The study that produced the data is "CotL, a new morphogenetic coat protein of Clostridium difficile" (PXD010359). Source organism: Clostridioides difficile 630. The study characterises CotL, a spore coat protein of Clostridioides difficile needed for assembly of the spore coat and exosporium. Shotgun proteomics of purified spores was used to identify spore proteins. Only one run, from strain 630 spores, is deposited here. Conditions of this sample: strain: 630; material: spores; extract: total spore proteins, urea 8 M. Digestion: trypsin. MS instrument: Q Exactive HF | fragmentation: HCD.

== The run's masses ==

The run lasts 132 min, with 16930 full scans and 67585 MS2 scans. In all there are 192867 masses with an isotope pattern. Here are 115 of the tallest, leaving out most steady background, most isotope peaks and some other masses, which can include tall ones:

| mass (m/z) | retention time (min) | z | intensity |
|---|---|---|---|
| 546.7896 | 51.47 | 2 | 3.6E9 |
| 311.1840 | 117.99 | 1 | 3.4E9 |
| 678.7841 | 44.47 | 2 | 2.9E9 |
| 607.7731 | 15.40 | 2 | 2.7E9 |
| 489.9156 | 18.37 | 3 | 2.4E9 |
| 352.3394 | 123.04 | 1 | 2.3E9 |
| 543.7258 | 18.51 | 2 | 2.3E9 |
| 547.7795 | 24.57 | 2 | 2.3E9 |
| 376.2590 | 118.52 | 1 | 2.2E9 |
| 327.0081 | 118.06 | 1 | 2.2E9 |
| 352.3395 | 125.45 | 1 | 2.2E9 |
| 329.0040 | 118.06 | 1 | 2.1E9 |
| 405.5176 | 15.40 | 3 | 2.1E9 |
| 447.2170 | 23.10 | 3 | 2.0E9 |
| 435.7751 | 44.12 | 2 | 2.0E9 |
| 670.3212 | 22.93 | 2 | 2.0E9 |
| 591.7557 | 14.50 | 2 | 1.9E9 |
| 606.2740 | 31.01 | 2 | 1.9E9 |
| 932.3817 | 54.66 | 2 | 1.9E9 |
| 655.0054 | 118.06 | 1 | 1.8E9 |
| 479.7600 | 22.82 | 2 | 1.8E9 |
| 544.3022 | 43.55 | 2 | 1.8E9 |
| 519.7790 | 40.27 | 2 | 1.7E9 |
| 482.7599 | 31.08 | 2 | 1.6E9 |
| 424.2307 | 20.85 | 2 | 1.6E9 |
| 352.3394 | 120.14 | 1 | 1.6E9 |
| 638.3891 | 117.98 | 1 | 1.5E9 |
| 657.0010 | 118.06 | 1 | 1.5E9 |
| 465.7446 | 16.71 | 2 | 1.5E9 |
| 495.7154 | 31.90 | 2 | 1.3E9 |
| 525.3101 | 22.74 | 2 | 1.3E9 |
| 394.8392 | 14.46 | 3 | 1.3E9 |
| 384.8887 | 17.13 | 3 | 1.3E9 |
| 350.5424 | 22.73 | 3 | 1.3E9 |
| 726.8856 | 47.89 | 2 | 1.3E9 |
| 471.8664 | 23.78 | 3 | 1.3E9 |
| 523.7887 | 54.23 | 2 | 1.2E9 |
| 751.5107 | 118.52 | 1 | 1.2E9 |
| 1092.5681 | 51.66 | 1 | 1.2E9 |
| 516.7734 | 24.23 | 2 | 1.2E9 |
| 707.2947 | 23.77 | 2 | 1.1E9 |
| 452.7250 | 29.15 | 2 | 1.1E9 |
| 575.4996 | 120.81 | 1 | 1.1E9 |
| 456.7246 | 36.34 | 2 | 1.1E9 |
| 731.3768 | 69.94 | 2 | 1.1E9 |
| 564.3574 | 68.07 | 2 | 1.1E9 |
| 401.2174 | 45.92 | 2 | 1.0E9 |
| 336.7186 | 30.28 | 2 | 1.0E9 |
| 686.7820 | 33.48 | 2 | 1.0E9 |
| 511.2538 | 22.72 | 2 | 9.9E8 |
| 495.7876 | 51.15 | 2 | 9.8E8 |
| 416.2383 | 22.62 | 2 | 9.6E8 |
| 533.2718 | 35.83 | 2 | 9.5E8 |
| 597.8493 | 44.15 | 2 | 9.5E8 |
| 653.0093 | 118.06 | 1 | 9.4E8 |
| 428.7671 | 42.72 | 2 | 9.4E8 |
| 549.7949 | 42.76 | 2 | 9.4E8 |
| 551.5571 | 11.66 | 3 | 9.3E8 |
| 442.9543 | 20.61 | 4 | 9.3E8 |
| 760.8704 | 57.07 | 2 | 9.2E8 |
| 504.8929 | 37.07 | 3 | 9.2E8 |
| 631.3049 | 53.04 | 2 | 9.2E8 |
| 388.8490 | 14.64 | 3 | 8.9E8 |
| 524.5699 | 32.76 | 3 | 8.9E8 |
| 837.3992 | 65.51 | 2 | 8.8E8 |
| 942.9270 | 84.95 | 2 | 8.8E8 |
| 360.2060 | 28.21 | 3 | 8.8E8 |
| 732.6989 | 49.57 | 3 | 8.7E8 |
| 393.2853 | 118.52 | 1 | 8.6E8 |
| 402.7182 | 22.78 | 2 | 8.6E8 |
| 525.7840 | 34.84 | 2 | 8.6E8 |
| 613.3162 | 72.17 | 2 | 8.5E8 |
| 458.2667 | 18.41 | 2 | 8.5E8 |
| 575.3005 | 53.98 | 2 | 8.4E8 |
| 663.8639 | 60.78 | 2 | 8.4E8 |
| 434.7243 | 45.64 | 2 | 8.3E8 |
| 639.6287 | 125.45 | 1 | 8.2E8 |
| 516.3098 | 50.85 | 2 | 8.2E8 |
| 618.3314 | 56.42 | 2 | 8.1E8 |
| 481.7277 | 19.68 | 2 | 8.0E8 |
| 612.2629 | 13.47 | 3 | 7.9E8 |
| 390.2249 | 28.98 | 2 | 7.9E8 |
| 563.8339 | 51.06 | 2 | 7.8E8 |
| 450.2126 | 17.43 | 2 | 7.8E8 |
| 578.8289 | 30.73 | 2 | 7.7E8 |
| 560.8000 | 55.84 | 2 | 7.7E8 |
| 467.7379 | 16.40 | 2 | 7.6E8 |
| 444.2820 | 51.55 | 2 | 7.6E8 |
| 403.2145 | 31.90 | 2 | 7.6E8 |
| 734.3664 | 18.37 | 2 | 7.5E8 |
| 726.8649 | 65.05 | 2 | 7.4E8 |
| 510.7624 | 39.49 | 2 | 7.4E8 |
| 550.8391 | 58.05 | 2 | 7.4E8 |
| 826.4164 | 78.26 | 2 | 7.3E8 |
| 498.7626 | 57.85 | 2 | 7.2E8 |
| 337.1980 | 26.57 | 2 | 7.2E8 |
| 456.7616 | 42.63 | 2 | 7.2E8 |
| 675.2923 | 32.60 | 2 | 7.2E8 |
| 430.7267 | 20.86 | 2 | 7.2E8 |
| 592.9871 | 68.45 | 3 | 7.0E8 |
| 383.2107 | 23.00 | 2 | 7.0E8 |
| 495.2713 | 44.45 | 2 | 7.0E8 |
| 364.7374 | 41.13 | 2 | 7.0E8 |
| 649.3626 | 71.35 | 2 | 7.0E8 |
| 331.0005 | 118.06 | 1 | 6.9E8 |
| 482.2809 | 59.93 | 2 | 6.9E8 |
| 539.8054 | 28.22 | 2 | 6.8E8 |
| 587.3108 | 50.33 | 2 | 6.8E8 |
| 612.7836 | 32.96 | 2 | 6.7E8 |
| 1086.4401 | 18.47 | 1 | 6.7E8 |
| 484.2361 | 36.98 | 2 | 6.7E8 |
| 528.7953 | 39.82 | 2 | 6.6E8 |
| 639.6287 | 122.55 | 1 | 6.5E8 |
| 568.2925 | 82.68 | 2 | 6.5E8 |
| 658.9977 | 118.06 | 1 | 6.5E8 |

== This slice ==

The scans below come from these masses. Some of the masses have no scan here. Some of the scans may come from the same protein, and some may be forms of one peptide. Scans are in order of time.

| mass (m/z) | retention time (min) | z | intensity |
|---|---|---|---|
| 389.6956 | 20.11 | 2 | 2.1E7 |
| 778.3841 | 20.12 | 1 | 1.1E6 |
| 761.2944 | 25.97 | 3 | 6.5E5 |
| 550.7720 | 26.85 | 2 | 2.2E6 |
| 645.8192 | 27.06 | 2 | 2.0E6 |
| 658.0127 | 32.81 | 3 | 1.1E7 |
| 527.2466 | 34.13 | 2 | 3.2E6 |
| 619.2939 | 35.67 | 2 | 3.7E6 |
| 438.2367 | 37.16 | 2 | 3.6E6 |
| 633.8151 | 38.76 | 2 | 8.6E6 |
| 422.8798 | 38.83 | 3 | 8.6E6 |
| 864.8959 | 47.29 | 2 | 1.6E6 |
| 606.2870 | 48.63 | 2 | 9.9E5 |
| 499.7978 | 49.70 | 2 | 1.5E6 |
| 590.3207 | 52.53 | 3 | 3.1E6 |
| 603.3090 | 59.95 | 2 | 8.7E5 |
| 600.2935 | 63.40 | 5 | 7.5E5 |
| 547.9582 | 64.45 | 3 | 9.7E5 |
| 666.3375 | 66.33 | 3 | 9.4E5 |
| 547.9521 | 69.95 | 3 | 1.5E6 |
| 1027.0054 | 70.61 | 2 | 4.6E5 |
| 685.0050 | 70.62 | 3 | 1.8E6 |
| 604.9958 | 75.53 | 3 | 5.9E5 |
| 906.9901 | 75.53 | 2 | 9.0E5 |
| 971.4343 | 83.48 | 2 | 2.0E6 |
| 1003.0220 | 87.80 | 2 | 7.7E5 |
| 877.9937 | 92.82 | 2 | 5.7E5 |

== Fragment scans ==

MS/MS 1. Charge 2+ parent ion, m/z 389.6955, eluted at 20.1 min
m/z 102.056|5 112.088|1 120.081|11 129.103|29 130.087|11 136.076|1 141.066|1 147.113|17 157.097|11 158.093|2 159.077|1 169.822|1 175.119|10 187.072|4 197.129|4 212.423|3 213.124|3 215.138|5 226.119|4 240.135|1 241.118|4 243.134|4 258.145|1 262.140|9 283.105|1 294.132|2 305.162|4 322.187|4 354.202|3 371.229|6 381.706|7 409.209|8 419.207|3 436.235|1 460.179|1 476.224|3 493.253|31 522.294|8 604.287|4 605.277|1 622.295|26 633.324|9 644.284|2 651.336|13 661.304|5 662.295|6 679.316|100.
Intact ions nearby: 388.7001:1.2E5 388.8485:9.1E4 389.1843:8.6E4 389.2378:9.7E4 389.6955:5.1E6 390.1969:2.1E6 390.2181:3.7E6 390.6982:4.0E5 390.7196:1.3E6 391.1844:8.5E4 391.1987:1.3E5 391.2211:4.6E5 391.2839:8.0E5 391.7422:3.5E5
ID: VGEGNFR 99%
Protein: Putative septation protein SpoVG (spoVG, Q181B5)
Marked peaks:
| m/z | ion |
|---|---|
| 175.12 | y1+ +R |
| 322.19 | y2+ +F |
| 436.24 | y3+ +N |
| 493.25 | y4+ +G |
| 622.30 | y5+ +E |
| 679.32 | y6+ +G |
| 157.10 | b2+ +VG |
| 158.09 | y1-NH3+ |
| 305.16 | y2-NH3+ |
| 419.21 | y3-NH3+ |
| 476.22 | y4-NH3+ |
| 604.29 | y5-H2O+ |
| 661.30 | y6-H2O+ |
| 662.30 | y6-NH3+ |
| 129.10 | a2+ |
| 258.15 | a3+ |
| 159.08 | GE-CO internal |
| 187.07 | GE internal |
| 102.06 | imm. E |
| 112.09 | imm. R-NH3 |
| 120.08 | imm. F |

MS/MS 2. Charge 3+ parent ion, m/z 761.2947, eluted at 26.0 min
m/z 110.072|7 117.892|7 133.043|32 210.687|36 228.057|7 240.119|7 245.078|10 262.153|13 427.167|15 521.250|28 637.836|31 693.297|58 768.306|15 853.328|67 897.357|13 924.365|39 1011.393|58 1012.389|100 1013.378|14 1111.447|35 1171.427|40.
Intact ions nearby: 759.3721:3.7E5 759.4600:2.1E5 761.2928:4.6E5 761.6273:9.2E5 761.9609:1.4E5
ID: HINC(cam)NEEDVC(cam)SAC(cam)GDC(cam)VSR 99%
Protein: Iron hydrogenase (CD630_32580, Q180A2)
Marked peaks:
| m/z | ion |
|---|---|
| 262.15 | y2+ +SR |
| 521.25 | y4+ +C(cam)V |
| 693.30 | y6+ +GD |
| 853.33 | y7+ +C(cam) |
| 427.17 | y7++ |
| 924.37 | y8+ +A |
| 1011.39 | y9+ +S |
| 1171.43 | y10+ +C(cam) |
| 768.31 | b6+ |
| 897.36 | b7+ +E |
| 1111.45 | b9+ +DV |
| 245.08 | ED internal |
| 110.07 | imm. H |
| 133.04 | imm. C(cam) |

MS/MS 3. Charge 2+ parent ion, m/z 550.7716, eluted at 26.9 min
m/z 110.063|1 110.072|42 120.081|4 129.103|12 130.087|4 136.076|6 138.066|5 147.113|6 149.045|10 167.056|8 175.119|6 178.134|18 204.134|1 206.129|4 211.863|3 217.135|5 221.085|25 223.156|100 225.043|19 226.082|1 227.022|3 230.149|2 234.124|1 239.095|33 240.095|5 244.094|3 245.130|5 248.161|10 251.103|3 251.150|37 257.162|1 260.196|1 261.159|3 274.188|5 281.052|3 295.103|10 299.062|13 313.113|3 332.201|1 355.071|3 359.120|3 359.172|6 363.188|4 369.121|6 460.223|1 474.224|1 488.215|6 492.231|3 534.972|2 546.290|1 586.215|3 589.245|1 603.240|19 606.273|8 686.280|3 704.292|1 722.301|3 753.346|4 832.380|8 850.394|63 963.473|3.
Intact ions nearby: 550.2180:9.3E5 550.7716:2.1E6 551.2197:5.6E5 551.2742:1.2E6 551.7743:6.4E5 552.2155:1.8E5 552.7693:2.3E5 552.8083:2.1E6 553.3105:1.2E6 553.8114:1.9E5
ID: HIPFNEDTK 99%
Protein: Methyltransferase domain-containing protein (CD630_32120, Q17ZV4)
Marked peaks:
| m/z | ion |
|---|---|
| 147.11 | y1+ +K |
| 248.16 | y2+ +T |
| 363.19 | y3+ +D |
| 492.23 | y4+ +E |
| 606.27 | y5+ +N |
| 753.35 | y6+ +F |
| 850.39 | y7+ +P |
| 963.47 | y8+ +I |
| 251.15 | b2+ +HI |
| 129.10 | y1-H2O+ |
| 130.09 | y1-NH3+ |
| 230.15 | y2-H2O+ |
| 474.22 | y4-H2O+ |
| 589.25 | y5-NH3+ |
| 832.38 | y7-H2O+ |
| 223.16 | a2+ |
| 217.14 | PF-CO internal |
| 226.08 | NE-H2O internal |
| 244.09 | NE internal |
| 245.13 | PF internal |
| 359.12 | NED internal |
| 359.17 | PFN internal |
| 488.22 | PFNE internal |
| 603.24 | PFNED internal |
| 704.29 | PFNEDT internal |
| 110.07 | imm. H |
| 120.08 | imm. F |

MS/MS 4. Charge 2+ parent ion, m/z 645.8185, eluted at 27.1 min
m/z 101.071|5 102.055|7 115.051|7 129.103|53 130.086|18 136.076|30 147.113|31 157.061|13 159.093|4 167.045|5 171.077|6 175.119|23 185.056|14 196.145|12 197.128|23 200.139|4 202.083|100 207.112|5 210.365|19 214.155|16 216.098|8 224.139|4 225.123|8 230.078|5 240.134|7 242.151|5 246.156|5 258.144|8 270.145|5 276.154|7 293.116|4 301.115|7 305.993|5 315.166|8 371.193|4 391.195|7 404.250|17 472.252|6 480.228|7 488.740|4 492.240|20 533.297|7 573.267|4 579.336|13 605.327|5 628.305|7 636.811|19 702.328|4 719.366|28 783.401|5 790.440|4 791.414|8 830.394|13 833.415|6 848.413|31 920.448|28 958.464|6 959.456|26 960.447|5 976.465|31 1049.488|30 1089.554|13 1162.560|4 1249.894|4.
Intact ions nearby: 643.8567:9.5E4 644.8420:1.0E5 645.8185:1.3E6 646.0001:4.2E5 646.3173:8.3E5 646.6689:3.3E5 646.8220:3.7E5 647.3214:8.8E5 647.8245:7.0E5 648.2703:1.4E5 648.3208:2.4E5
ID: QLESNNLTTDR 99%
Protein: Cell wall-binding protein cwp14 (cwp14, Q183H0)
Marked peaks:
| m/z | ion |
|---|---|
| 175.12 | y1+ +R |
| 391.20 | y3+ +TD |
| 492.24 | y4+ +T |
| 605.33 | y5+ +L |
| 719.37 | y6+ +N |
| 833.42 | y7+ +N |
| 920.45 | y8+ +S |
| 1049.49 | y9+ +E |
| 1162.56 | y10+ +L |
| 242.15 | b2+ +QL |
| 371.19 | b3+ +E |
| 224.14 | b2-H2O+ |
| 225.12 | b2-NH3+ |
| 101.07 | a1+ |
| 214.16 | a2+ |
| 636.81 | precursor-H2O++ |
| 102.06 | imm. E |
Likely also present: SNIQEWEKEK [z=2] - y1+ 147.11, b2+ 202.08, y2+ 276.15, b3+ 315.17, y3+ 404.25, y4+ 533.30, y6+ 848.41, y8+ 1089.55

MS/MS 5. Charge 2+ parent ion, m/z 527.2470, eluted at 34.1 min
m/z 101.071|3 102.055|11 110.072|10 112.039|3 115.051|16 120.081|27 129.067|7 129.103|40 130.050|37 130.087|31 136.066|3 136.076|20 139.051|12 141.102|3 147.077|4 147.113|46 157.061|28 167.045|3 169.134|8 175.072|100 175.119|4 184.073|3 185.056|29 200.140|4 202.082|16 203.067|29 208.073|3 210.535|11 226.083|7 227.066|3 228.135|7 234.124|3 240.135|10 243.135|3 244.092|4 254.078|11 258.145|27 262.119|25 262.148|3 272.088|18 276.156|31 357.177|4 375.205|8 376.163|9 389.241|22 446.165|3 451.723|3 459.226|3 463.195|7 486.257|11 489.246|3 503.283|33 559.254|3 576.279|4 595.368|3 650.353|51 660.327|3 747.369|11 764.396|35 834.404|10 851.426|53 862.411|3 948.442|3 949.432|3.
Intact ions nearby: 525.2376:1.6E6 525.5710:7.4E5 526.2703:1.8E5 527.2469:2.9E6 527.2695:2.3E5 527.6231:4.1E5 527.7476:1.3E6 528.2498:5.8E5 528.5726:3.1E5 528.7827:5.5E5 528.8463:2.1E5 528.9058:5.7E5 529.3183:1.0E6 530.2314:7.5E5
ID: DSSNFNLEK 99%
Protein: Fic family protein (CD630_15420, Q18C64)
Marked peaks:
| m/z | ion |
|---|---|
| 147.11 | y1+ +K |
| 276.16 | y2+ +E |
| 389.24 | y3+ +L |
| 503.28 | y4+ +N |
| 650.35 | y5+ +F |
| 764.40 | y6+ +N |
| 851.43 | y7+ +S |
| 203.07 | b2+ +DS |
| 129.10 | y1-H2O+ |
| 130.09 | y1-NH3+ |
| 258.15 | y2-H2O+ |
| 486.26 | y4-NH3+ |
| 747.37 | y6-NH3+ |
| 834.40 | y7-NH3+ |
| 185.06 | b2-H2O+ |
| 272.09 | b3-H2O+ |
| 175.07 | a2+ |
| 184.07 | SN-H2O internal |
| 200.14 | NL-CO internal |
| 202.08 | SN internal |
| 228.14 | NL internal |
| 234.12 | NF-CO internal |
| 243.14 | LE internal |
| 262.12 | NF internal |
| 357.18 | NLE internal |
| 375.21 | FNL internal |
| 376.16 | NFN internal |
| 463.20 | SNFN internal |
| 489.25 | NFNL internal |
| 102.06 | imm. E |
| 120.08 | imm. F |

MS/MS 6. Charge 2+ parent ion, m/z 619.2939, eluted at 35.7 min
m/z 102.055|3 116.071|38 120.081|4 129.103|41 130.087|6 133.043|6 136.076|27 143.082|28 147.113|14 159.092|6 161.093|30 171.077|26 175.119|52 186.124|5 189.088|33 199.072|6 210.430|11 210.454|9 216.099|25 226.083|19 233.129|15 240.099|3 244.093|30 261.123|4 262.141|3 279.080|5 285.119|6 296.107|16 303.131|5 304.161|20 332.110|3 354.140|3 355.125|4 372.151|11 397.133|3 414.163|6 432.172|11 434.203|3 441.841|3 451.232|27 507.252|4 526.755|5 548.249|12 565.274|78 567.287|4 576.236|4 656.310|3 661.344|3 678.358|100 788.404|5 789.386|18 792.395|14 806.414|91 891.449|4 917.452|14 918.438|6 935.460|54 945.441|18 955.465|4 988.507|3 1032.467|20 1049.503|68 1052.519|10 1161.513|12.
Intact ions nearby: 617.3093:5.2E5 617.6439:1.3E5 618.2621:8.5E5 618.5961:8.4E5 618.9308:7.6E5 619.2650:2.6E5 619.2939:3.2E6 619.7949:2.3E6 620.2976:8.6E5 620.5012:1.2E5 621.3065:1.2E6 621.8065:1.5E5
ID: STNEQLNFER 99%
Protein: Methyltransferase domain-containing protein (CD630_32120, Q17ZV4)
Marked peaks:
| m/z | ion |
|---|---|
| 175.12 | y1+ +R |
| 304.16 | y2+ +E |
| 451.23 | y3+ +F |
| 565.27 | y4+ +N |
| 678.36 | y5+ +L |
| 806.41 | y6+ +Q |
| 935.46 | y7+ +E |
| 1049.50 | y8+ +N |
| 189.09 | b2+ +ST |
| 303.13 | b3+ +N |
| 432.17 | b4+ +E |
| 434.20 | y3-NH3+ |
| 548.25 | y4-NH3+ |
| 788.40 | y6-H2O+ |
| 789.39 | y6-NH3+ |
| 917.45 | y7-H2O+ |
| 918.44 | y7-NH3+ |
| 171.08 | b2-H2O+ |
| 285.12 | b3-H2O+ |
| 414.16 | b4-H2O+ |
| 161.09 | a2+ |
| 216.10 | TN internal |
| 226.08 | NE-H2O internal |
| 244.09 | NE internal |
| 354.14 | NEQ-H2O internal |
| 372.15 | NEQ internal |
| 102.06 | imm. E |
| 120.08 | imm. F |

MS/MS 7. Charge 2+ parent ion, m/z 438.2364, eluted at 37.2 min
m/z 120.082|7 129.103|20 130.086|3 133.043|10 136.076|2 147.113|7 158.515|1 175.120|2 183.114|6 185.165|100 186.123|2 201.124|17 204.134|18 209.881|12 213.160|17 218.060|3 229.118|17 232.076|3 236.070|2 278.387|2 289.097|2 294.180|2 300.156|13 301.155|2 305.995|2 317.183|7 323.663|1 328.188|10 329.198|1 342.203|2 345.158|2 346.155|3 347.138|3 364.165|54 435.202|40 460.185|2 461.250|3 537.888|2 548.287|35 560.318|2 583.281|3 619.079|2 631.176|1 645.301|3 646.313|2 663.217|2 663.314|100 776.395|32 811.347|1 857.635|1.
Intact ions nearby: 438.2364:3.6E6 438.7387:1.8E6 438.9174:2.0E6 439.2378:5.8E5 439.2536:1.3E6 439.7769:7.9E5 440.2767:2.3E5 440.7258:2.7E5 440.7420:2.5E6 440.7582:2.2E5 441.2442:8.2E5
ID: VLDLAC(cam)GK 99%
Protein: Methyltransferase domain-containing protein (CD630_32120, Q17ZV4)
Marked peaks:
| m/z | ion |
|---|---|
| 147.11 | y1+ +K |
| 204.13 | y2+ +G |
| 364.17 | y3+ +C(cam) |
| 435.20 | y4+ +A |
| 548.29 | y5+ +L |
| 663.31 | y6+ +D |
| 776.40 | y7+ +L |
| 213.16 | b2+ +VL |
| 328.19 | b3+ +D |
| 129.10 | y1-H2O+ |
| 130.09 | y1-NH3+ |
| 186.12 | y2-H2O+ |
| 346.16 | y3-H2O+ |
| 347.14 | y3-NH3+ |
| 645.30 | y6-H2O+ |
| 185.17 | a2+ |
| 201.12 | LD-CO internal |
| 218.06 | C(cam)G internal |
| 229.12 | LD internal |
| 232.08 | AC(cam) internal |
| 289.10 | AC(cam)G internal |
| 300.16 | DLA internal |
| 342.20 | LDL internal |
| 345.16 | LAC(cam) internal |
| 460.19 | DLAC(cam) internal |
| 133.04 | imm. C(cam) |

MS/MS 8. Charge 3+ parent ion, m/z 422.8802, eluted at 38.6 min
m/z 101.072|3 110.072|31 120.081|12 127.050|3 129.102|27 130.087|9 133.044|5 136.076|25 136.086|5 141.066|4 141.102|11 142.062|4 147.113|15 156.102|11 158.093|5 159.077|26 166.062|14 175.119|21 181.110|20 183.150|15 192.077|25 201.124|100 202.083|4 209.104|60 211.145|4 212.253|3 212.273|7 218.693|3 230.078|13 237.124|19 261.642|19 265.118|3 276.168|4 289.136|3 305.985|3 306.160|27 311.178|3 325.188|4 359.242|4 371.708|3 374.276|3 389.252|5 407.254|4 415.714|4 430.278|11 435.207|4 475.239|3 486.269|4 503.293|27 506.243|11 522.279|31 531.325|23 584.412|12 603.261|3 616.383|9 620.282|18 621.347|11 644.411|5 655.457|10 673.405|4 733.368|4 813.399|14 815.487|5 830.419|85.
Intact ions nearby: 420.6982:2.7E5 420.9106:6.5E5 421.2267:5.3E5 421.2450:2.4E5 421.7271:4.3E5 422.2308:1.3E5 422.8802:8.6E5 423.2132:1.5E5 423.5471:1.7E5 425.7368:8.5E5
ID: DIAHPINAEMR 99%
Protein: Putative septation protein SpoVG (spoVG, Q181B5)
Marked peaks:
| m/z | ion |
|---|---|
| 175.12 | y1+ +R |
| 306.16 | y2+ +M |
| 435.21 | y3+ +E |
| 506.24 | y4+ +A |
| 620.28 | y5+ +N |
| 733.37 | y6+ +I |
| 830.42 | y7+ +P |
| 415.71 | y7++ |
| 158.09 | y1-NH3+ |
| 289.14 | y2-NH3+ |
| 603.26 | y5-NH3+ |
| 813.40 | y7-NH3+ |
| 475.24 | y8-H2O++ |
| 201.12 | a2+ |
| 325.19 | PIN internal |
| 110.07 | imm. H |
Likely also present: LRHDVLTAIAR [z=3] - y3+ 359.24, b3+ 407.25, y4+ 430.28, b4+ 522.28, y5+ 531.33, b5+ 621.35, y6+ 644.41

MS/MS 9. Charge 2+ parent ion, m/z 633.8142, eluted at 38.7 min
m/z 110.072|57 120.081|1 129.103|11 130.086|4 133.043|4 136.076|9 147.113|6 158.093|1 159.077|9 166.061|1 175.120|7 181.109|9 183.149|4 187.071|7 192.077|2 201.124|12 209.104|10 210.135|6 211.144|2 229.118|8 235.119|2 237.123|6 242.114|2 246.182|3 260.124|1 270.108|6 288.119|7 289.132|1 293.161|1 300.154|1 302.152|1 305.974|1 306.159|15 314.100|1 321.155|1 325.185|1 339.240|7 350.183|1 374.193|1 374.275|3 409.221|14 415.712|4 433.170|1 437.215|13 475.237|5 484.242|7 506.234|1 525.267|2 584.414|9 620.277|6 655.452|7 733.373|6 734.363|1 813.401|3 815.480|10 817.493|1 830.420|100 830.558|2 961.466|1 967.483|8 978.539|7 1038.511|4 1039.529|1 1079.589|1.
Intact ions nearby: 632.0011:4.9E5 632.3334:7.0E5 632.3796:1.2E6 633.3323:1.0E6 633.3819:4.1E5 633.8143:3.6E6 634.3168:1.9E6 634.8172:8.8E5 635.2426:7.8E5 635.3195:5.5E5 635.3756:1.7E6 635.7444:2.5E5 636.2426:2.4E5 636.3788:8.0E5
Same neutral mass as scan 8, at another charge and at about the same time. The peaks in common include scan 8's y1+, y2+, y4+, y5+, y6+, y7+ and y7++.
ID: DIAHPINAEMR 99%
Protein: Putative septation protein SpoVG (spoVG, Q181B5)
Marked peaks:
| m/z | ion |
|---|---|
| 175.12 | y1+ +R |
| 306.16 | y2+ +M |
| 506.23 | y4+ +AE |
| 620.28 | y5+ +N |
| 733.37 | y6+ +I |
| 830.42 | y7+ +P |
| 415.71 | y7++ |
| 967.48 | y8+ +H |
| 484.24 | y8++ |
| 1038.51 | y9+ +A |
| 229.12 | b2+ +DI |
| 300.15 | b3+ +A |
| 437.22 | b4+ +H |
| 961.47 | b9+ |
| 158.09 | y1-NH3+ |
| 289.13 | y2-NH3+ |
| 813.40 | y7-NH3+ |
| 475.24 | y8-H2O++ |
| 201.12 | a2+ |
| 409.22 | a4+ |
| 181.11 | AH-CO internal |
| 183.15 | PI-CO internal |
| 209.10 | AH internal |
| 211.14 | PI internal |
| 235.12 | HP internal |
| 325.19 | PIN internal |
| 525.27 | PINAE internal |
| 110.07 | imm. H |

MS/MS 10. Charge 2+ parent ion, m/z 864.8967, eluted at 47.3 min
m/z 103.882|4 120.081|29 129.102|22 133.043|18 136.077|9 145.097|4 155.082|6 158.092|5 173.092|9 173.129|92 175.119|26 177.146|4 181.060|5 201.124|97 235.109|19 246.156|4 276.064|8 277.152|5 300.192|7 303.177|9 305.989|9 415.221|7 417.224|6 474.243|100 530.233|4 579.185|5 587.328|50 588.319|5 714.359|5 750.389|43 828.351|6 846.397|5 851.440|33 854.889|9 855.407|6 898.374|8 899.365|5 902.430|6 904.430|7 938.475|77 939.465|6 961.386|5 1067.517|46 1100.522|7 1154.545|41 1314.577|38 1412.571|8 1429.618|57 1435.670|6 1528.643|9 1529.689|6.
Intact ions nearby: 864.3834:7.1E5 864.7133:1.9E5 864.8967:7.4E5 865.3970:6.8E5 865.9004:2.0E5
ID: SLVDC(cam)SESTYIGNQR 99%
Protein: Fic family protein (CD630_15420, Q18C64)
Marked peaks:
| m/z | ion |
|---|---|
| 175.12 | y1+ +R |
| 303.18 | y2+ +Q |
| 417.22 | y3+ +N |
| 474.24 | y4+ +G |
| 587.33 | y5+ +I |
| 750.39 | y6+ +Y |
| 851.44 | y7+ +T |
| 938.48 | y8+ +S |
| 1067.52 | y9+ +E |
| 1154.55 | y10+ +S |
| 1314.58 | y11+ +C(cam) |
| 1429.62 | y12+ +D |
| 201.12 | b2+ +SL |
| 300.19 | b3+ +V |
| 415.22 | b4+ +D |
| 158.09 | y1-NH3+ |
| 1412.57 | y12-NH3+ |
| 961.39 | b9-H2O+ |
| 173.13 | a2+ |
| 276.06 | DC(cam) internal |
| 133.04 | imm. C(cam) |
| 136.08 | imm. Y |

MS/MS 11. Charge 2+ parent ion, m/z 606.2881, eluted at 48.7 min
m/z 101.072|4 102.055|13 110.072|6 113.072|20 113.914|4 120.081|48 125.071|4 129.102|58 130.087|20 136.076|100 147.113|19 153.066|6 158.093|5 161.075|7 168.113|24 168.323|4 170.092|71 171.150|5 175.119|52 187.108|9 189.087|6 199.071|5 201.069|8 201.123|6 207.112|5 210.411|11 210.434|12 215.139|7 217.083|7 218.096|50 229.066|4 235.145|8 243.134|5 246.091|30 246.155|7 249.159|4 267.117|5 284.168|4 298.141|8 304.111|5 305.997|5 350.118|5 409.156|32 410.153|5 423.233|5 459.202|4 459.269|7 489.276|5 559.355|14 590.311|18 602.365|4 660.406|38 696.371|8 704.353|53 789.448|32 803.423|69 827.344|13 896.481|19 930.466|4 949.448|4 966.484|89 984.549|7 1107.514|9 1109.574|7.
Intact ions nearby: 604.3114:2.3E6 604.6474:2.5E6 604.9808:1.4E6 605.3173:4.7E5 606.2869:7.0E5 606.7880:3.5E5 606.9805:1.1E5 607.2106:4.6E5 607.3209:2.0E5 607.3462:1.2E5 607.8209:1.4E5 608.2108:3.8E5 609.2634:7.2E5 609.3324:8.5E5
ID: NMYVNMNVAR 99%
Protein: Fic family protein (CD630_15420, Q18C64)
Marked peaks:
| m/z | ion |
|---|---|
| 175.12 | y1+ +R |
| 246.16 | y2+ +A |
| 459.27 | y4+ +NV |
| 590.31 | y5+ +M |
| 704.35 | y6+ +N |
| 803.42 | y7+ +V |
| 966.48 | y8+ +Y |
| 246.09 | b2+ +NM |
| 409.16 | b3+ +Y |
| 158.09 | y1-NH3+ |
| 229.07 | b2-NH3+ |
| 218.10 | a2+ |
| 459.20 | VNMN internal |
| 136.08 | imm. Y |

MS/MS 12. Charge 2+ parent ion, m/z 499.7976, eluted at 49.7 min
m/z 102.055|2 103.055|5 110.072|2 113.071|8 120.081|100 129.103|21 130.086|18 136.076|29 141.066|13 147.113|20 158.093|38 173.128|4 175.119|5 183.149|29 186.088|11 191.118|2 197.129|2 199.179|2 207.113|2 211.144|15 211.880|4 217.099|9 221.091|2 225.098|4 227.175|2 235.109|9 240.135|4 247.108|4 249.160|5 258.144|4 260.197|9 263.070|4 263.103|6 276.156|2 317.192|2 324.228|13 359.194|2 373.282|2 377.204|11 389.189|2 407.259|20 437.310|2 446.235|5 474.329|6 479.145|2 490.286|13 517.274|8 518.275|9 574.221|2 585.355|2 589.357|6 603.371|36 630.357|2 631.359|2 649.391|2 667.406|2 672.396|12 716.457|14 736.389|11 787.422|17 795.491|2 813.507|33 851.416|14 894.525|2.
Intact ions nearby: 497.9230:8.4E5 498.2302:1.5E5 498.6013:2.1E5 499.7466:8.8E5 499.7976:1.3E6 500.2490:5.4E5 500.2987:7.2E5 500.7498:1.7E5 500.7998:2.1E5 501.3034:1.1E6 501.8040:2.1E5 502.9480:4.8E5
ID: NAPILLTEK 99%
Protein: Cell wall-binding protein cwp14 (cwp14, Q183H0)
Marked peaks:
| m/z | ion |
|---|---|
| 147.11 | y1+ +K |
| 276.16 | y2+ +E |
| 377.20 | y3+ +T |
| 490.29 | y4+ +L |
| 603.37 | y5+ +L |
| 716.46 | y6+ +I |
| 813.51 | y7+ +P |
| 407.26 | y7++ |
| 186.09 | b2+ +NA |
| 129.10 | y1-H2O+ |
| 130.09 | y1-NH3+ |
| 258.14 | y2-H2O+ |
| 359.19 | y3-H2O+ |
| 795.49 | y7-H2O+ |
| 158.09 | a2+ |
| 324.23 | PIL internal |
| 437.31 | PILL internal |
| 667.41 | PILLTE internal |
| 102.06 | imm. E |

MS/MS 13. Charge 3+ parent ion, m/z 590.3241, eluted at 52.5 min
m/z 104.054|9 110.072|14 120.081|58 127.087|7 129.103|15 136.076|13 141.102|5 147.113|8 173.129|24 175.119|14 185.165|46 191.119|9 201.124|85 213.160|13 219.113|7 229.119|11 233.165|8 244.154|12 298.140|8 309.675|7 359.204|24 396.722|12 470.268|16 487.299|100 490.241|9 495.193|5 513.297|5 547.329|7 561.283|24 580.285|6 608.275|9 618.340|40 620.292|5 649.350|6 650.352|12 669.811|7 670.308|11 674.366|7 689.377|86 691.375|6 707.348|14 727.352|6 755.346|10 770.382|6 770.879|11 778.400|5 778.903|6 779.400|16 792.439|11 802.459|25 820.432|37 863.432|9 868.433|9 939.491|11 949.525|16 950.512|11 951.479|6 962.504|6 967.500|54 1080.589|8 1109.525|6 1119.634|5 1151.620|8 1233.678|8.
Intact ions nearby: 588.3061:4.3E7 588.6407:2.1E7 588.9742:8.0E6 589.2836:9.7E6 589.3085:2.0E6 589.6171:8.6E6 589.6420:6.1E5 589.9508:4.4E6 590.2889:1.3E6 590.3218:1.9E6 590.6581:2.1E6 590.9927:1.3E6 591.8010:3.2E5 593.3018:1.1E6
ID: VIEGHNGLFIAMPSRK 99%
Protein: Putative septation protein SpoVG (spoVG, Q181B5)
Marked peaks:
| m/z | ion |
|---|---|
| 147.11 | y1+ +K |
| 487.30 | y4+ +PSR |
| 244.15 | y4++ |
| 618.34 | y5+ +M |
| 309.68 | y5++ |
| 689.38 | y6+ +A |
| 802.46 | y7+ +I |
| 949.53 | y8+ +F |
| 1119.63 | y10+ +GL |
| 1233.68 | y11+ +N |
| 778.90 | y14++ +EGH |
| 213.16 | b2+ +VI |
| 707.35 | b7+ |
| 820.43 | b8+ +L |
| 967.50 | b9+ +F |
| 1080.59 | b10+ +I |
| 1151.62 | b11+ +A |
| 129.10 | y1-H2O+ |
| 470.27 | y4-NH3+ |
| 185.17 | a2+ |
| 792.44 | a8+ |
| 104.05 | imm. M |
| 110.07 | imm. H |
| 120.08 | imm. F |

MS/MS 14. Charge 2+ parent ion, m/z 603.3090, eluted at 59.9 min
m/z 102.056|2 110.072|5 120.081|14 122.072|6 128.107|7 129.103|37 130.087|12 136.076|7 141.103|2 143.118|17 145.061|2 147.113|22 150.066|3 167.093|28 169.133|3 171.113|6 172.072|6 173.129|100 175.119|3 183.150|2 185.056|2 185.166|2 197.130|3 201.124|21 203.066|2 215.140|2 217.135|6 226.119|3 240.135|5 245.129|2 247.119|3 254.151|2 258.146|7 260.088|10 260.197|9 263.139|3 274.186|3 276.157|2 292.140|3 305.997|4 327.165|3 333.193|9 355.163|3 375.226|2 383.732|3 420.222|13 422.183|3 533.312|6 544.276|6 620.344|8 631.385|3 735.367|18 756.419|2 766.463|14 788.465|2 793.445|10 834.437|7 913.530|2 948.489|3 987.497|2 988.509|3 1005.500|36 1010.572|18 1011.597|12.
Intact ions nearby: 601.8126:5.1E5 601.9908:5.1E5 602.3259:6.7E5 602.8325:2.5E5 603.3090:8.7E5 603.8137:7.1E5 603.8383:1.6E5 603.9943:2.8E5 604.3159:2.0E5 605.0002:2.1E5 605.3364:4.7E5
ID: SIGNVDSLSWK 99%
Protein: Uncharacterized protein (CD630_11240, Q18AY6)
Marked peaks:
| m/z | ion |
|---|---|
| 147.11 | y1+ +K |
| 333.19 | y2+ +W |
| 420.22 | y3+ +S |
| 533.31 | y4+ +L |
| 620.34 | y5+ +S |
| 735.37 | y6+ +D |
| 834.44 | y7+ +V |
| 948.49 | y8+ +N |
| 1005.50 | y9+ +G |
| 201.12 | b2+ +SI |
| 258.15 | b3+ +G |
| 129.10 | y1-H2O+ |
| 130.09 | y1-NH3+ |
| 987.50 | y9-H2O+ |
| 240.14 | b3-H2O+ |
| 355.16 | b4-NH3+ |
| 173.13 | a2+ |
| 143.12 | IG-CO internal |
| 171.11 | IG internal |
| 172.07 | GN internal |
| 185.06 | DS-H2O internal |
| 203.07 | DS internal |
| 988.51 | y9-H2O+ isotope |

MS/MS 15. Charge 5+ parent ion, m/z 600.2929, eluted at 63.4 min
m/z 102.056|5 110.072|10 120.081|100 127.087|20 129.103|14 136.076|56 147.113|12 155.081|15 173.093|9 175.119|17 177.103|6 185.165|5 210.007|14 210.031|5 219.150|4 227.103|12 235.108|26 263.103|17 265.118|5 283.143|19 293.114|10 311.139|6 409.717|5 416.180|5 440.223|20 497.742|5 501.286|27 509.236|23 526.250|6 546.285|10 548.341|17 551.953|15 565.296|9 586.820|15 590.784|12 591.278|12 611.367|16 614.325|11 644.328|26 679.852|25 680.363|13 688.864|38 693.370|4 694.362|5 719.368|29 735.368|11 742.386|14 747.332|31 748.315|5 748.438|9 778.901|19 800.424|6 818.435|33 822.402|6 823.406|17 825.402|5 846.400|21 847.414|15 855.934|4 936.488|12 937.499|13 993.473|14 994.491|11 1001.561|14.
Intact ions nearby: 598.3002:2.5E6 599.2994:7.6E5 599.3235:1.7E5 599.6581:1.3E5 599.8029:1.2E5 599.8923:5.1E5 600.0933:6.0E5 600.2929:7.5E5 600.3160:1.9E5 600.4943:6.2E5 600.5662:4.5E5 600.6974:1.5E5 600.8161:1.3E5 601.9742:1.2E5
ID: no confident match

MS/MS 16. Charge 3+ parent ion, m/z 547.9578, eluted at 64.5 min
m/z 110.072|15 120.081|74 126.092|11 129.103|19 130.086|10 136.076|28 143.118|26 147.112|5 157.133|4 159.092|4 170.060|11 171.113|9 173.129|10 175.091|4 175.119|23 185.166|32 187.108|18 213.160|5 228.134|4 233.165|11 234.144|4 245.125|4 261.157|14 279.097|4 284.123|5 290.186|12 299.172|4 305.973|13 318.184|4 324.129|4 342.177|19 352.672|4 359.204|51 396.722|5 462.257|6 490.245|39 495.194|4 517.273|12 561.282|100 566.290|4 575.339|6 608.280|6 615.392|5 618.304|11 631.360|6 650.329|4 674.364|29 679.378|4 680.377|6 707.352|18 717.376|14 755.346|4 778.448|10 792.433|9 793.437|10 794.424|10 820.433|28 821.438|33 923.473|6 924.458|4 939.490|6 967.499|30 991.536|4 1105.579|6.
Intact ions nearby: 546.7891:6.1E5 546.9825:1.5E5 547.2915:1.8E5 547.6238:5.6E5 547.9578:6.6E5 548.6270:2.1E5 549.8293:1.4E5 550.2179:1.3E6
ID: VIEGHNGLFIAMPSR as its M+1 isotope 99%
Protein: Putative septation protein SpoVG (spoVG, Q181B5)
Marked peaks:
| m/z | ion |
|---|---|
| 175.12 | y1+ +R |
| 359.20 | y3+ +PS |
| 490.25 | y4+ +M |
| 561.28 | y5+ +A |
| 674.36 | y6+ +I |
| 821.44 | y7+ +F |
| 991.54 | y9+ +GL |
| 1105.58 | y10+ +N |
| 213.16 | b2+ +VI |
| 650.33 | b6+ |
| 707.35 | b7+ +G |
| 820.43 | b8+ +L |
| 967.50 | b9+ +F |
| 245.13 | y2-NH3+ |
| 342.18 | y3-NH3+ |
| 185.17 | a2+ |
| 792.43 | a8+ |
| 143.12 | GL-CO internal |
| 171.11 | GL internal |
| 318.18 | GLF internal |
| 324.13 | EGH internal |
| 110.07 | imm. H |
| 120.08 | imm. F |
| 793.44 | a8+ isotope |

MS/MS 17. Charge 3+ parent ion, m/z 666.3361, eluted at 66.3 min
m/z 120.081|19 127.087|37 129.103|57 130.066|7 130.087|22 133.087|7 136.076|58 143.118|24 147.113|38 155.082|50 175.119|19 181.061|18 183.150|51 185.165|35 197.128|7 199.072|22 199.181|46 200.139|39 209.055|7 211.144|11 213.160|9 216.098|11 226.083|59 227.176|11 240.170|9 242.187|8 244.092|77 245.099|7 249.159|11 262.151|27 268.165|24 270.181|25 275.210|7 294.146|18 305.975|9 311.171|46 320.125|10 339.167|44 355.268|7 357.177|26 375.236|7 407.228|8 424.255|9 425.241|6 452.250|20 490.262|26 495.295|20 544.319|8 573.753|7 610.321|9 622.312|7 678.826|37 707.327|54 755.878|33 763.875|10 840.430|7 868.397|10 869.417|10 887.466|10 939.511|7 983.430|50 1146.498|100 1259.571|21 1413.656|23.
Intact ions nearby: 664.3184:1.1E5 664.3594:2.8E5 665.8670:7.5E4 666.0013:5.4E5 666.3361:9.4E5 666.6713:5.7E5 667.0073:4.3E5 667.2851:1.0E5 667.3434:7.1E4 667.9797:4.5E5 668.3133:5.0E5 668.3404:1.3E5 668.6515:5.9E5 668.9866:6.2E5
ID: ENIIIGPIYDEEDGYKK as its M+1 isotope 99%
Protein: Uncharacterized protein (CD630_11240, Q18AY6)
Marked peaks:
| m/z | ion |
|---|---|
| 147.11 | y1+ +K |
| 275.21 | y2+ +K |
| 495.30 | y4+ +GY |
| 610.32 | y5+ +D |
| 868.40 | y7+ +EE |
| 983.43 | y8+ +D |
| 1146.50 | y9+ +Y |
| 573.75 | y9++ |
| 1259.57 | y10+ +I |
| 678.83 | y11++ +P |
| 1413.66 | y12+ +G |
| 707.33 | y12++ |
| 763.88 | y13++ +I |
| 244.09 | b2+ +EN |
| 357.18 | b3+ +I |
| 129.10 | y1-H2O+ |
| 130.09 | y1-NH3+ |
| 226.08 | b2-H2O+ |
| 339.17 | b3-H2O+ |
| 452.25 | b4-H2O+ |
| 216.10 | a2+ |
| 127.09 | GP-CO internal |
| 155.08 | GP internal |
| 183.15 | PI-CO internal |
| 199.18 | II-CO internal |
| 211.14 | PI internal |
| 227.18 | II internal |
| 268.17 | IGP internal |
| 136.08 | imm. Y |

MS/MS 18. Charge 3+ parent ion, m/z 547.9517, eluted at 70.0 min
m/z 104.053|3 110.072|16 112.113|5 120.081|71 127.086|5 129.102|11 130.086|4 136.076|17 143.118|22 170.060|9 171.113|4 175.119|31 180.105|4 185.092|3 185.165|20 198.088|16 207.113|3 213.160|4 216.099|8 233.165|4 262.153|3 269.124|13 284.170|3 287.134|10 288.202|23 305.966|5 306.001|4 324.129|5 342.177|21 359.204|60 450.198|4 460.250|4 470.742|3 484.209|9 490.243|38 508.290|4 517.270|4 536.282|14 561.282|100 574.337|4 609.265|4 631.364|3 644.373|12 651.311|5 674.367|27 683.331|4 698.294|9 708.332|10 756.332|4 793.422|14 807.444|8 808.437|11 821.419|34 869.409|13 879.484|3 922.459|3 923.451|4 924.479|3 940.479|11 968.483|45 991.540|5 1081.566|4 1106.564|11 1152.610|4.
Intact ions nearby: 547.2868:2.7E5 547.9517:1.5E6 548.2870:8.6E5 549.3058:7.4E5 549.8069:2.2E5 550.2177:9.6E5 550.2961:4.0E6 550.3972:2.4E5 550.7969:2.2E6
ID: VIEGHN(deam)GLFIAMPSR 99%
Protein: Putative septation protein SpoVG (spoVG, Q181B5)
Marked peaks:
| m/z | ion |
|---|---|
| 175.12 | y1+ +R |
| 262.15 | y2+ +S |
| 359.20 | y3+ +P |
| 180.11 | y3++ |
| 490.24 | y4+ +M |
| 561.28 | y5+ +A |
| 674.37 | y6+ +I |
| 991.54 | y9+ +GLF |
| 1106.56 | y10+ +N(deam) |
| 213.16 | b2+ +VI |
| 536.28 | b5+ +EGH |
| 651.31 | b6+ +N(deam) |
| 708.33 | b7+ +G |
| 821.42 | b8+ +L |
| 968.48 | b9+ +F |
| 1081.57 | b10+ +I |
| 1152.61 | b11+ +A |
| 342.18 | y3-NH3+ |
| 185.17 | a2+ |
| 508.29 | a5+ |
| 793.42 | a8+ |
| 143.12 | GL-CO internal |
| 171.11 | GL internal |
| 185.09 | PS internal |
| 324.13 | EGH internal |
| 104.05 | imm. M |
| 110.07 | imm. H |
| 120.08 | imm. F |

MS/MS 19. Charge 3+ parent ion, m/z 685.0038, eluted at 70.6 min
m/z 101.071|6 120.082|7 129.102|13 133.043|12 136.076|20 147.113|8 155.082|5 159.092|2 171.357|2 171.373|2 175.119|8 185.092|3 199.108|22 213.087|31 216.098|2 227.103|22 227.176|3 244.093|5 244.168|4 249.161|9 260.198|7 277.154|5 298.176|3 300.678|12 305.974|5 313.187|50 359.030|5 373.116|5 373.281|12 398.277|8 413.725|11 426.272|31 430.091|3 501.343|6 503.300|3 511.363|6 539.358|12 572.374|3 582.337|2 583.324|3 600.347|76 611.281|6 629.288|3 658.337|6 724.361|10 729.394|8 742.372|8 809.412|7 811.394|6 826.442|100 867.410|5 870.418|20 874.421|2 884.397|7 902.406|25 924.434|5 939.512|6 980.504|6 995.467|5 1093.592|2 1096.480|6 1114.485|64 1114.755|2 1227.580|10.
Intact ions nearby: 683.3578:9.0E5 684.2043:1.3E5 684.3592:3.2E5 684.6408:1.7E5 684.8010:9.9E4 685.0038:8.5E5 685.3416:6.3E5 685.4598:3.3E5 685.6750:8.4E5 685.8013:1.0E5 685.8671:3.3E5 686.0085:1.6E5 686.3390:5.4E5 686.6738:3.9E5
ID: EDIRDLC(cam)PDIPEPTINR 99%
Protein: Fic family protein (CD630_15420, Q18C64)
Marked peaks:
| m/z | ion |
|---|---|
| 175.12 | y1+ +R |
| 503.30 | y4+ +TIN |
| 600.35 | y5+ +P |
| 300.68 | y5++ |
| 729.39 | y6+ +E |
| 826.44 | y7+ +P |
| 413.73 | y7++ |
| 629.29 | b5+ |
| 742.37 | b6+ +L |
| 902.41 | b7+ +C(cam) |
| 1114.49 | b9+ +PD |
| 1227.58 | b10+ +I |
| 582.34 | y5-H2O+ |
| 583.32 | y5-NH3+ |
| 809.41 | y7-NH3+ |
| 611.28 | b5-H2O+ |
| 724.36 | b6-H2O+ |
| 884.40 | b7-H2O+ |
| 1096.48 | b9-H2O+ |
| 874.42 | b15-NH3++ |
| 185.09 | PD-CO internal |
| 199.11 | PT internal |
| 213.09 | PD internal |
| 227.10 | PE internal |
| 373.12 | C(cam)PD internal |
| 133.04 | imm. C(cam) |

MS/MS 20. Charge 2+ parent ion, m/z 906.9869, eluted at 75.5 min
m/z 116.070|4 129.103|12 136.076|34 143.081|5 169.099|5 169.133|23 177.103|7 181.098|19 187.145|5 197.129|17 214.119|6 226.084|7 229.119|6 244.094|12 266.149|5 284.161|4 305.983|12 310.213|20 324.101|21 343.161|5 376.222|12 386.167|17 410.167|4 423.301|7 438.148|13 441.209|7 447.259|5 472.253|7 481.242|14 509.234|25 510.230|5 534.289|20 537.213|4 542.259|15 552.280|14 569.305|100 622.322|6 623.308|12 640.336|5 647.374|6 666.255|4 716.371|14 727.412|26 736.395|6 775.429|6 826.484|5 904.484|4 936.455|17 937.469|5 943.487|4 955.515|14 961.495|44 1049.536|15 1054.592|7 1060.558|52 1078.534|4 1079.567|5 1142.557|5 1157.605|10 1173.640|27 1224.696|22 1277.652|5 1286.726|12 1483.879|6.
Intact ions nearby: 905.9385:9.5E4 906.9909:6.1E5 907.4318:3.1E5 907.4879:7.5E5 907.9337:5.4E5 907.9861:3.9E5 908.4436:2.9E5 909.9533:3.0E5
ID: ENSPVLIVGEQLSATQK 99%
Protein: Cell wall-binding protein cwp14 (cwp14, Q183H0)
Marked peaks:
| m/z | ion |
|---|---|
| 376.22 | y3+ +TQK |
| 447.26 | y4+ +A |
| 534.29 | y5+ +S |
| 647.37 | y6+ +L |
| 775.43 | y7+ +Q |
| 904.48 | y8+ +E |
| 961.50 | y9+ +G |
| 481.24 | y9++ |
| 1060.56 | y10+ +V |
| 1173.64 | y11+ +I |
| 1286.73 | y12+ +L |
| 244.09 | b2+ +EN |
| 640.34 | b6+ |
| 129.10 | y1-H2O+ |
| 943.49 | y9-H2O+ |
| 472.25 | y9-H2O++ |
| 226.08 | b2-H2O+ |
| 410.17 | b4-H2O+ |
| 509.23 | b5-H2O+ |
| 510.23 | b5-NH3+ |
| 622.32 | b6-H2O+ |
| 623.31 | b6-NH3+ |
| 736.40 | b7-NH3+ |
| 266.15 | SPV-H2O internal |
| 284.16 | SPV internal |
| 310.21 | PVL internal |

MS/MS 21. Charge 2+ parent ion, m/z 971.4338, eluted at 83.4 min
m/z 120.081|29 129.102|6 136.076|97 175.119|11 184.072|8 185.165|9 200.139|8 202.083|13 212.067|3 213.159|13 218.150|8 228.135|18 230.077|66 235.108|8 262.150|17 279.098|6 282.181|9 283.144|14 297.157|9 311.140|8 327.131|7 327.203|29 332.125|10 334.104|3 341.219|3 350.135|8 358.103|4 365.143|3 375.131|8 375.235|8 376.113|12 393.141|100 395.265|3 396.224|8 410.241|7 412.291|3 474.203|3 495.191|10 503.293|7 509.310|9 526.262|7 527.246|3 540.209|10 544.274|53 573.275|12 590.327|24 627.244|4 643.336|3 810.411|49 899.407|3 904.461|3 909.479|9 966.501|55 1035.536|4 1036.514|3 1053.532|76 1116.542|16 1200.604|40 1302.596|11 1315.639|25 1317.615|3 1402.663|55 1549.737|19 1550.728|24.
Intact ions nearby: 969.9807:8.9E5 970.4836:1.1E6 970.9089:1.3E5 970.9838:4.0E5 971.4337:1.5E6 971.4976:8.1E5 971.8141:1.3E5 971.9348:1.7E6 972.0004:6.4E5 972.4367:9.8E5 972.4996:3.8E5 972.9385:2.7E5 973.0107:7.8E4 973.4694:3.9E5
ID: not identified

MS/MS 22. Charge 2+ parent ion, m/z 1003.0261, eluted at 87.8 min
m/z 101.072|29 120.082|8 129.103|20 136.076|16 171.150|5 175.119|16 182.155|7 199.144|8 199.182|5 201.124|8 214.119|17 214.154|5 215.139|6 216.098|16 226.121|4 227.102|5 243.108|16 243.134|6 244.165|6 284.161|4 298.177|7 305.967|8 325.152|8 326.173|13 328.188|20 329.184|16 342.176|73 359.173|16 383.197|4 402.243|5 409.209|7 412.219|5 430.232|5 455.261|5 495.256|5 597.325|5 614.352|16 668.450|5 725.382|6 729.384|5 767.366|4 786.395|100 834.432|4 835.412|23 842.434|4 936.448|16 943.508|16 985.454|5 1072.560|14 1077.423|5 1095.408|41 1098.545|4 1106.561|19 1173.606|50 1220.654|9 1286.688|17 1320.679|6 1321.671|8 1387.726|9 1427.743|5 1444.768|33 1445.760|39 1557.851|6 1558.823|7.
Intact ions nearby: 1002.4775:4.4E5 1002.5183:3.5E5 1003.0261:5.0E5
ID: unidentified

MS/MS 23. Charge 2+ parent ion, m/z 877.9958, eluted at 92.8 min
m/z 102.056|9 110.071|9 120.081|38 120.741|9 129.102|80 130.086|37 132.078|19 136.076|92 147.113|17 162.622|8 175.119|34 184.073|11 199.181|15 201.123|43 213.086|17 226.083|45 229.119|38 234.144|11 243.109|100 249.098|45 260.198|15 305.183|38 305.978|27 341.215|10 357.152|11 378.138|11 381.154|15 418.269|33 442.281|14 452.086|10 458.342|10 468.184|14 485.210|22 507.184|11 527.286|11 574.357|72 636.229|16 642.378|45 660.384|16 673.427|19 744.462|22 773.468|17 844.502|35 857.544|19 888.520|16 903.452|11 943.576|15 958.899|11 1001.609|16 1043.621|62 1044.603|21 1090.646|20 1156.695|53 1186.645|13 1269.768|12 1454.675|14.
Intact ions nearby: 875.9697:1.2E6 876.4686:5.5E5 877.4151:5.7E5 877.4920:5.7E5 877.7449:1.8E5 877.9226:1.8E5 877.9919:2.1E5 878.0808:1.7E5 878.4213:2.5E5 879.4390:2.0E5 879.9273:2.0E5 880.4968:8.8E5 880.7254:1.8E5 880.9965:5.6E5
ID: NQNQLIDALAVGVLASK as its M+1 isotope 99%
Protein: Cell wall-binding protein cwp14 (cwp14, Q183H0)
Marked peaks:
| m/z | ion |
|---|---|
| 147.11 | y1+ +K |
| 234.14 | y2+ +S |
| 305.18 | y3+ +A |
| 418.27 | y4+ +L |
| 574.36 | y6+ +GV |
| 673.43 | y7+ +V |
| 744.46 | y8+ +A |
| 857.54 | y9+ +L |
| 1043.62 | y11+ +DA |
| 1156.70 | y12+ +I |
| 1269.77 | y13+ +L |
| 243.11 | b2+ +NQ |
| 357.15 | b3+ +N |
| 485.21 | b4+ +Q |
| 129.10 | y1-H2O+ |
| 130.09 | y1-NH3+ |
| 226.08 | b2-NH3+ |
| 468.18 | b4-NH3+ |
| 201.12 | ID-CO internal |
| 229.12 | ID internal |

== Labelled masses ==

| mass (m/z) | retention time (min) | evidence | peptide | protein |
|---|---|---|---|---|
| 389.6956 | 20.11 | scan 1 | VGEGNFR | spoVG |
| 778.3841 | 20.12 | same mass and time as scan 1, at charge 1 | VGEGNFR | spoVG |
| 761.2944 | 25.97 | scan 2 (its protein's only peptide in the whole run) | HINC(cam)NEEDVC(cam)SAC(cam)GDC(cam)VSR | Iron hydrogenase (Q180A2) (rests on one peptide) |
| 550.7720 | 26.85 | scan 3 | HIPFNEDTK | Methyltransferase domain-containing protein (Q17ZV4) |
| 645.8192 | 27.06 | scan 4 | QLESNNLTTDR | cwp14 |
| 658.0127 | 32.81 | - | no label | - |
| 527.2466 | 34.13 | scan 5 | DSSNFNLEK | Fic family protein (Q18C64) |
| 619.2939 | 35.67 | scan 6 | STNEQLNFER | Methyltransferase domain-containing protein (Q17ZV4) |
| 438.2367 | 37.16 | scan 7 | VLDLAC(cam)GK | Methyltransferase domain-containing protein (Q17ZV4) |
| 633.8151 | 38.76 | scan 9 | DIAHPINAEMR | spoVG |
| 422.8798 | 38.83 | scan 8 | DIAHPINAEMR | spoVG |
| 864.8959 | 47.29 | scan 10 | SLVDC(cam)SESTYIGNQR | Fic family protein (Q18C64) |
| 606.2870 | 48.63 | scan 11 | NMYVNMNVAR | Fic family protein (Q18C64) |
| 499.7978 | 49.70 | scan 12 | NAPILLTEK | cwp14 |
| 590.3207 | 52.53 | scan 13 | VIEGHNGLFIAMPSRK | spoVG |
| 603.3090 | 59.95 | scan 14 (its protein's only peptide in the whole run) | SIGNVDSLSWK | Uncharacterized protein (Q18AY6) (rests on one peptide) |
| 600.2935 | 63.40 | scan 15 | no label | - |
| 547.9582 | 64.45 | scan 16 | VIEGHNGLFIAMPSR as its M+1 isotope | spoVG |
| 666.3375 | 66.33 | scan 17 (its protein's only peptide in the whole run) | ENIIIGPIYDEEDGYKK as its M+1 isotope | Uncharacterized protein (Q18AY6) (rests on one peptide) |
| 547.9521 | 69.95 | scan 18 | VIEGHN(deam)GLFIAMPSR | spoVG |
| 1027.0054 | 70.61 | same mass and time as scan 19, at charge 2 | EDIRDLC(cam)PDIPEPTINR | Fic family protein (Q18C64) |
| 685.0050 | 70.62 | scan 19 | EDIRDLC(cam)PDIPEPTINR | Fic family protein (Q18C64) |
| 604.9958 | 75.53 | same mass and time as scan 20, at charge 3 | ENSPVLIVGEQLSATQK | cwp14 |
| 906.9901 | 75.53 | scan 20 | ENSPVLIVGEQLSATQK | cwp14 |
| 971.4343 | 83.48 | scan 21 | no label | - |
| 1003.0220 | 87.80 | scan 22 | no label | - |
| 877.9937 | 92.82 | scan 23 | NQNQLIDALAVGVLASK as its M+1 isotope | cwp14 |

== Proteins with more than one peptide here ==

- Scans 1, 8, 9, 13, 16 and 18: 4 peptides of Putative septation protein SpoVG (spoVG, Q181B5). These scans cover residues 36-69 of its 92 residues.
- Scans 3, 6 and 7: 3 peptides of Methyltransferase domain-containing protein (CD630_32120, Q17ZV4). These scans cover residues 48-64 and 165-174 of its 259 residues.
- Scans 4, 12, 20 and 23: 4 peptides of Cell wall-binding protein cwp14 (cwp14, Q183H0). These scans cover residues 82-90, 125-135 and 268-301 of its 475 residues.
- Scans 5, 10, 11 and 19: 4 peptides of Fic family protein (CD630_15420, Q18C64). These scans cover residues 11-20, 50-73 and 304-320 of its 346 residues.
- Scans 14 and 17: 2 peptides of Uncharacterized protein (CD630_11240, Q18AY6). These scans cover residues 30-57 of its 326 residues.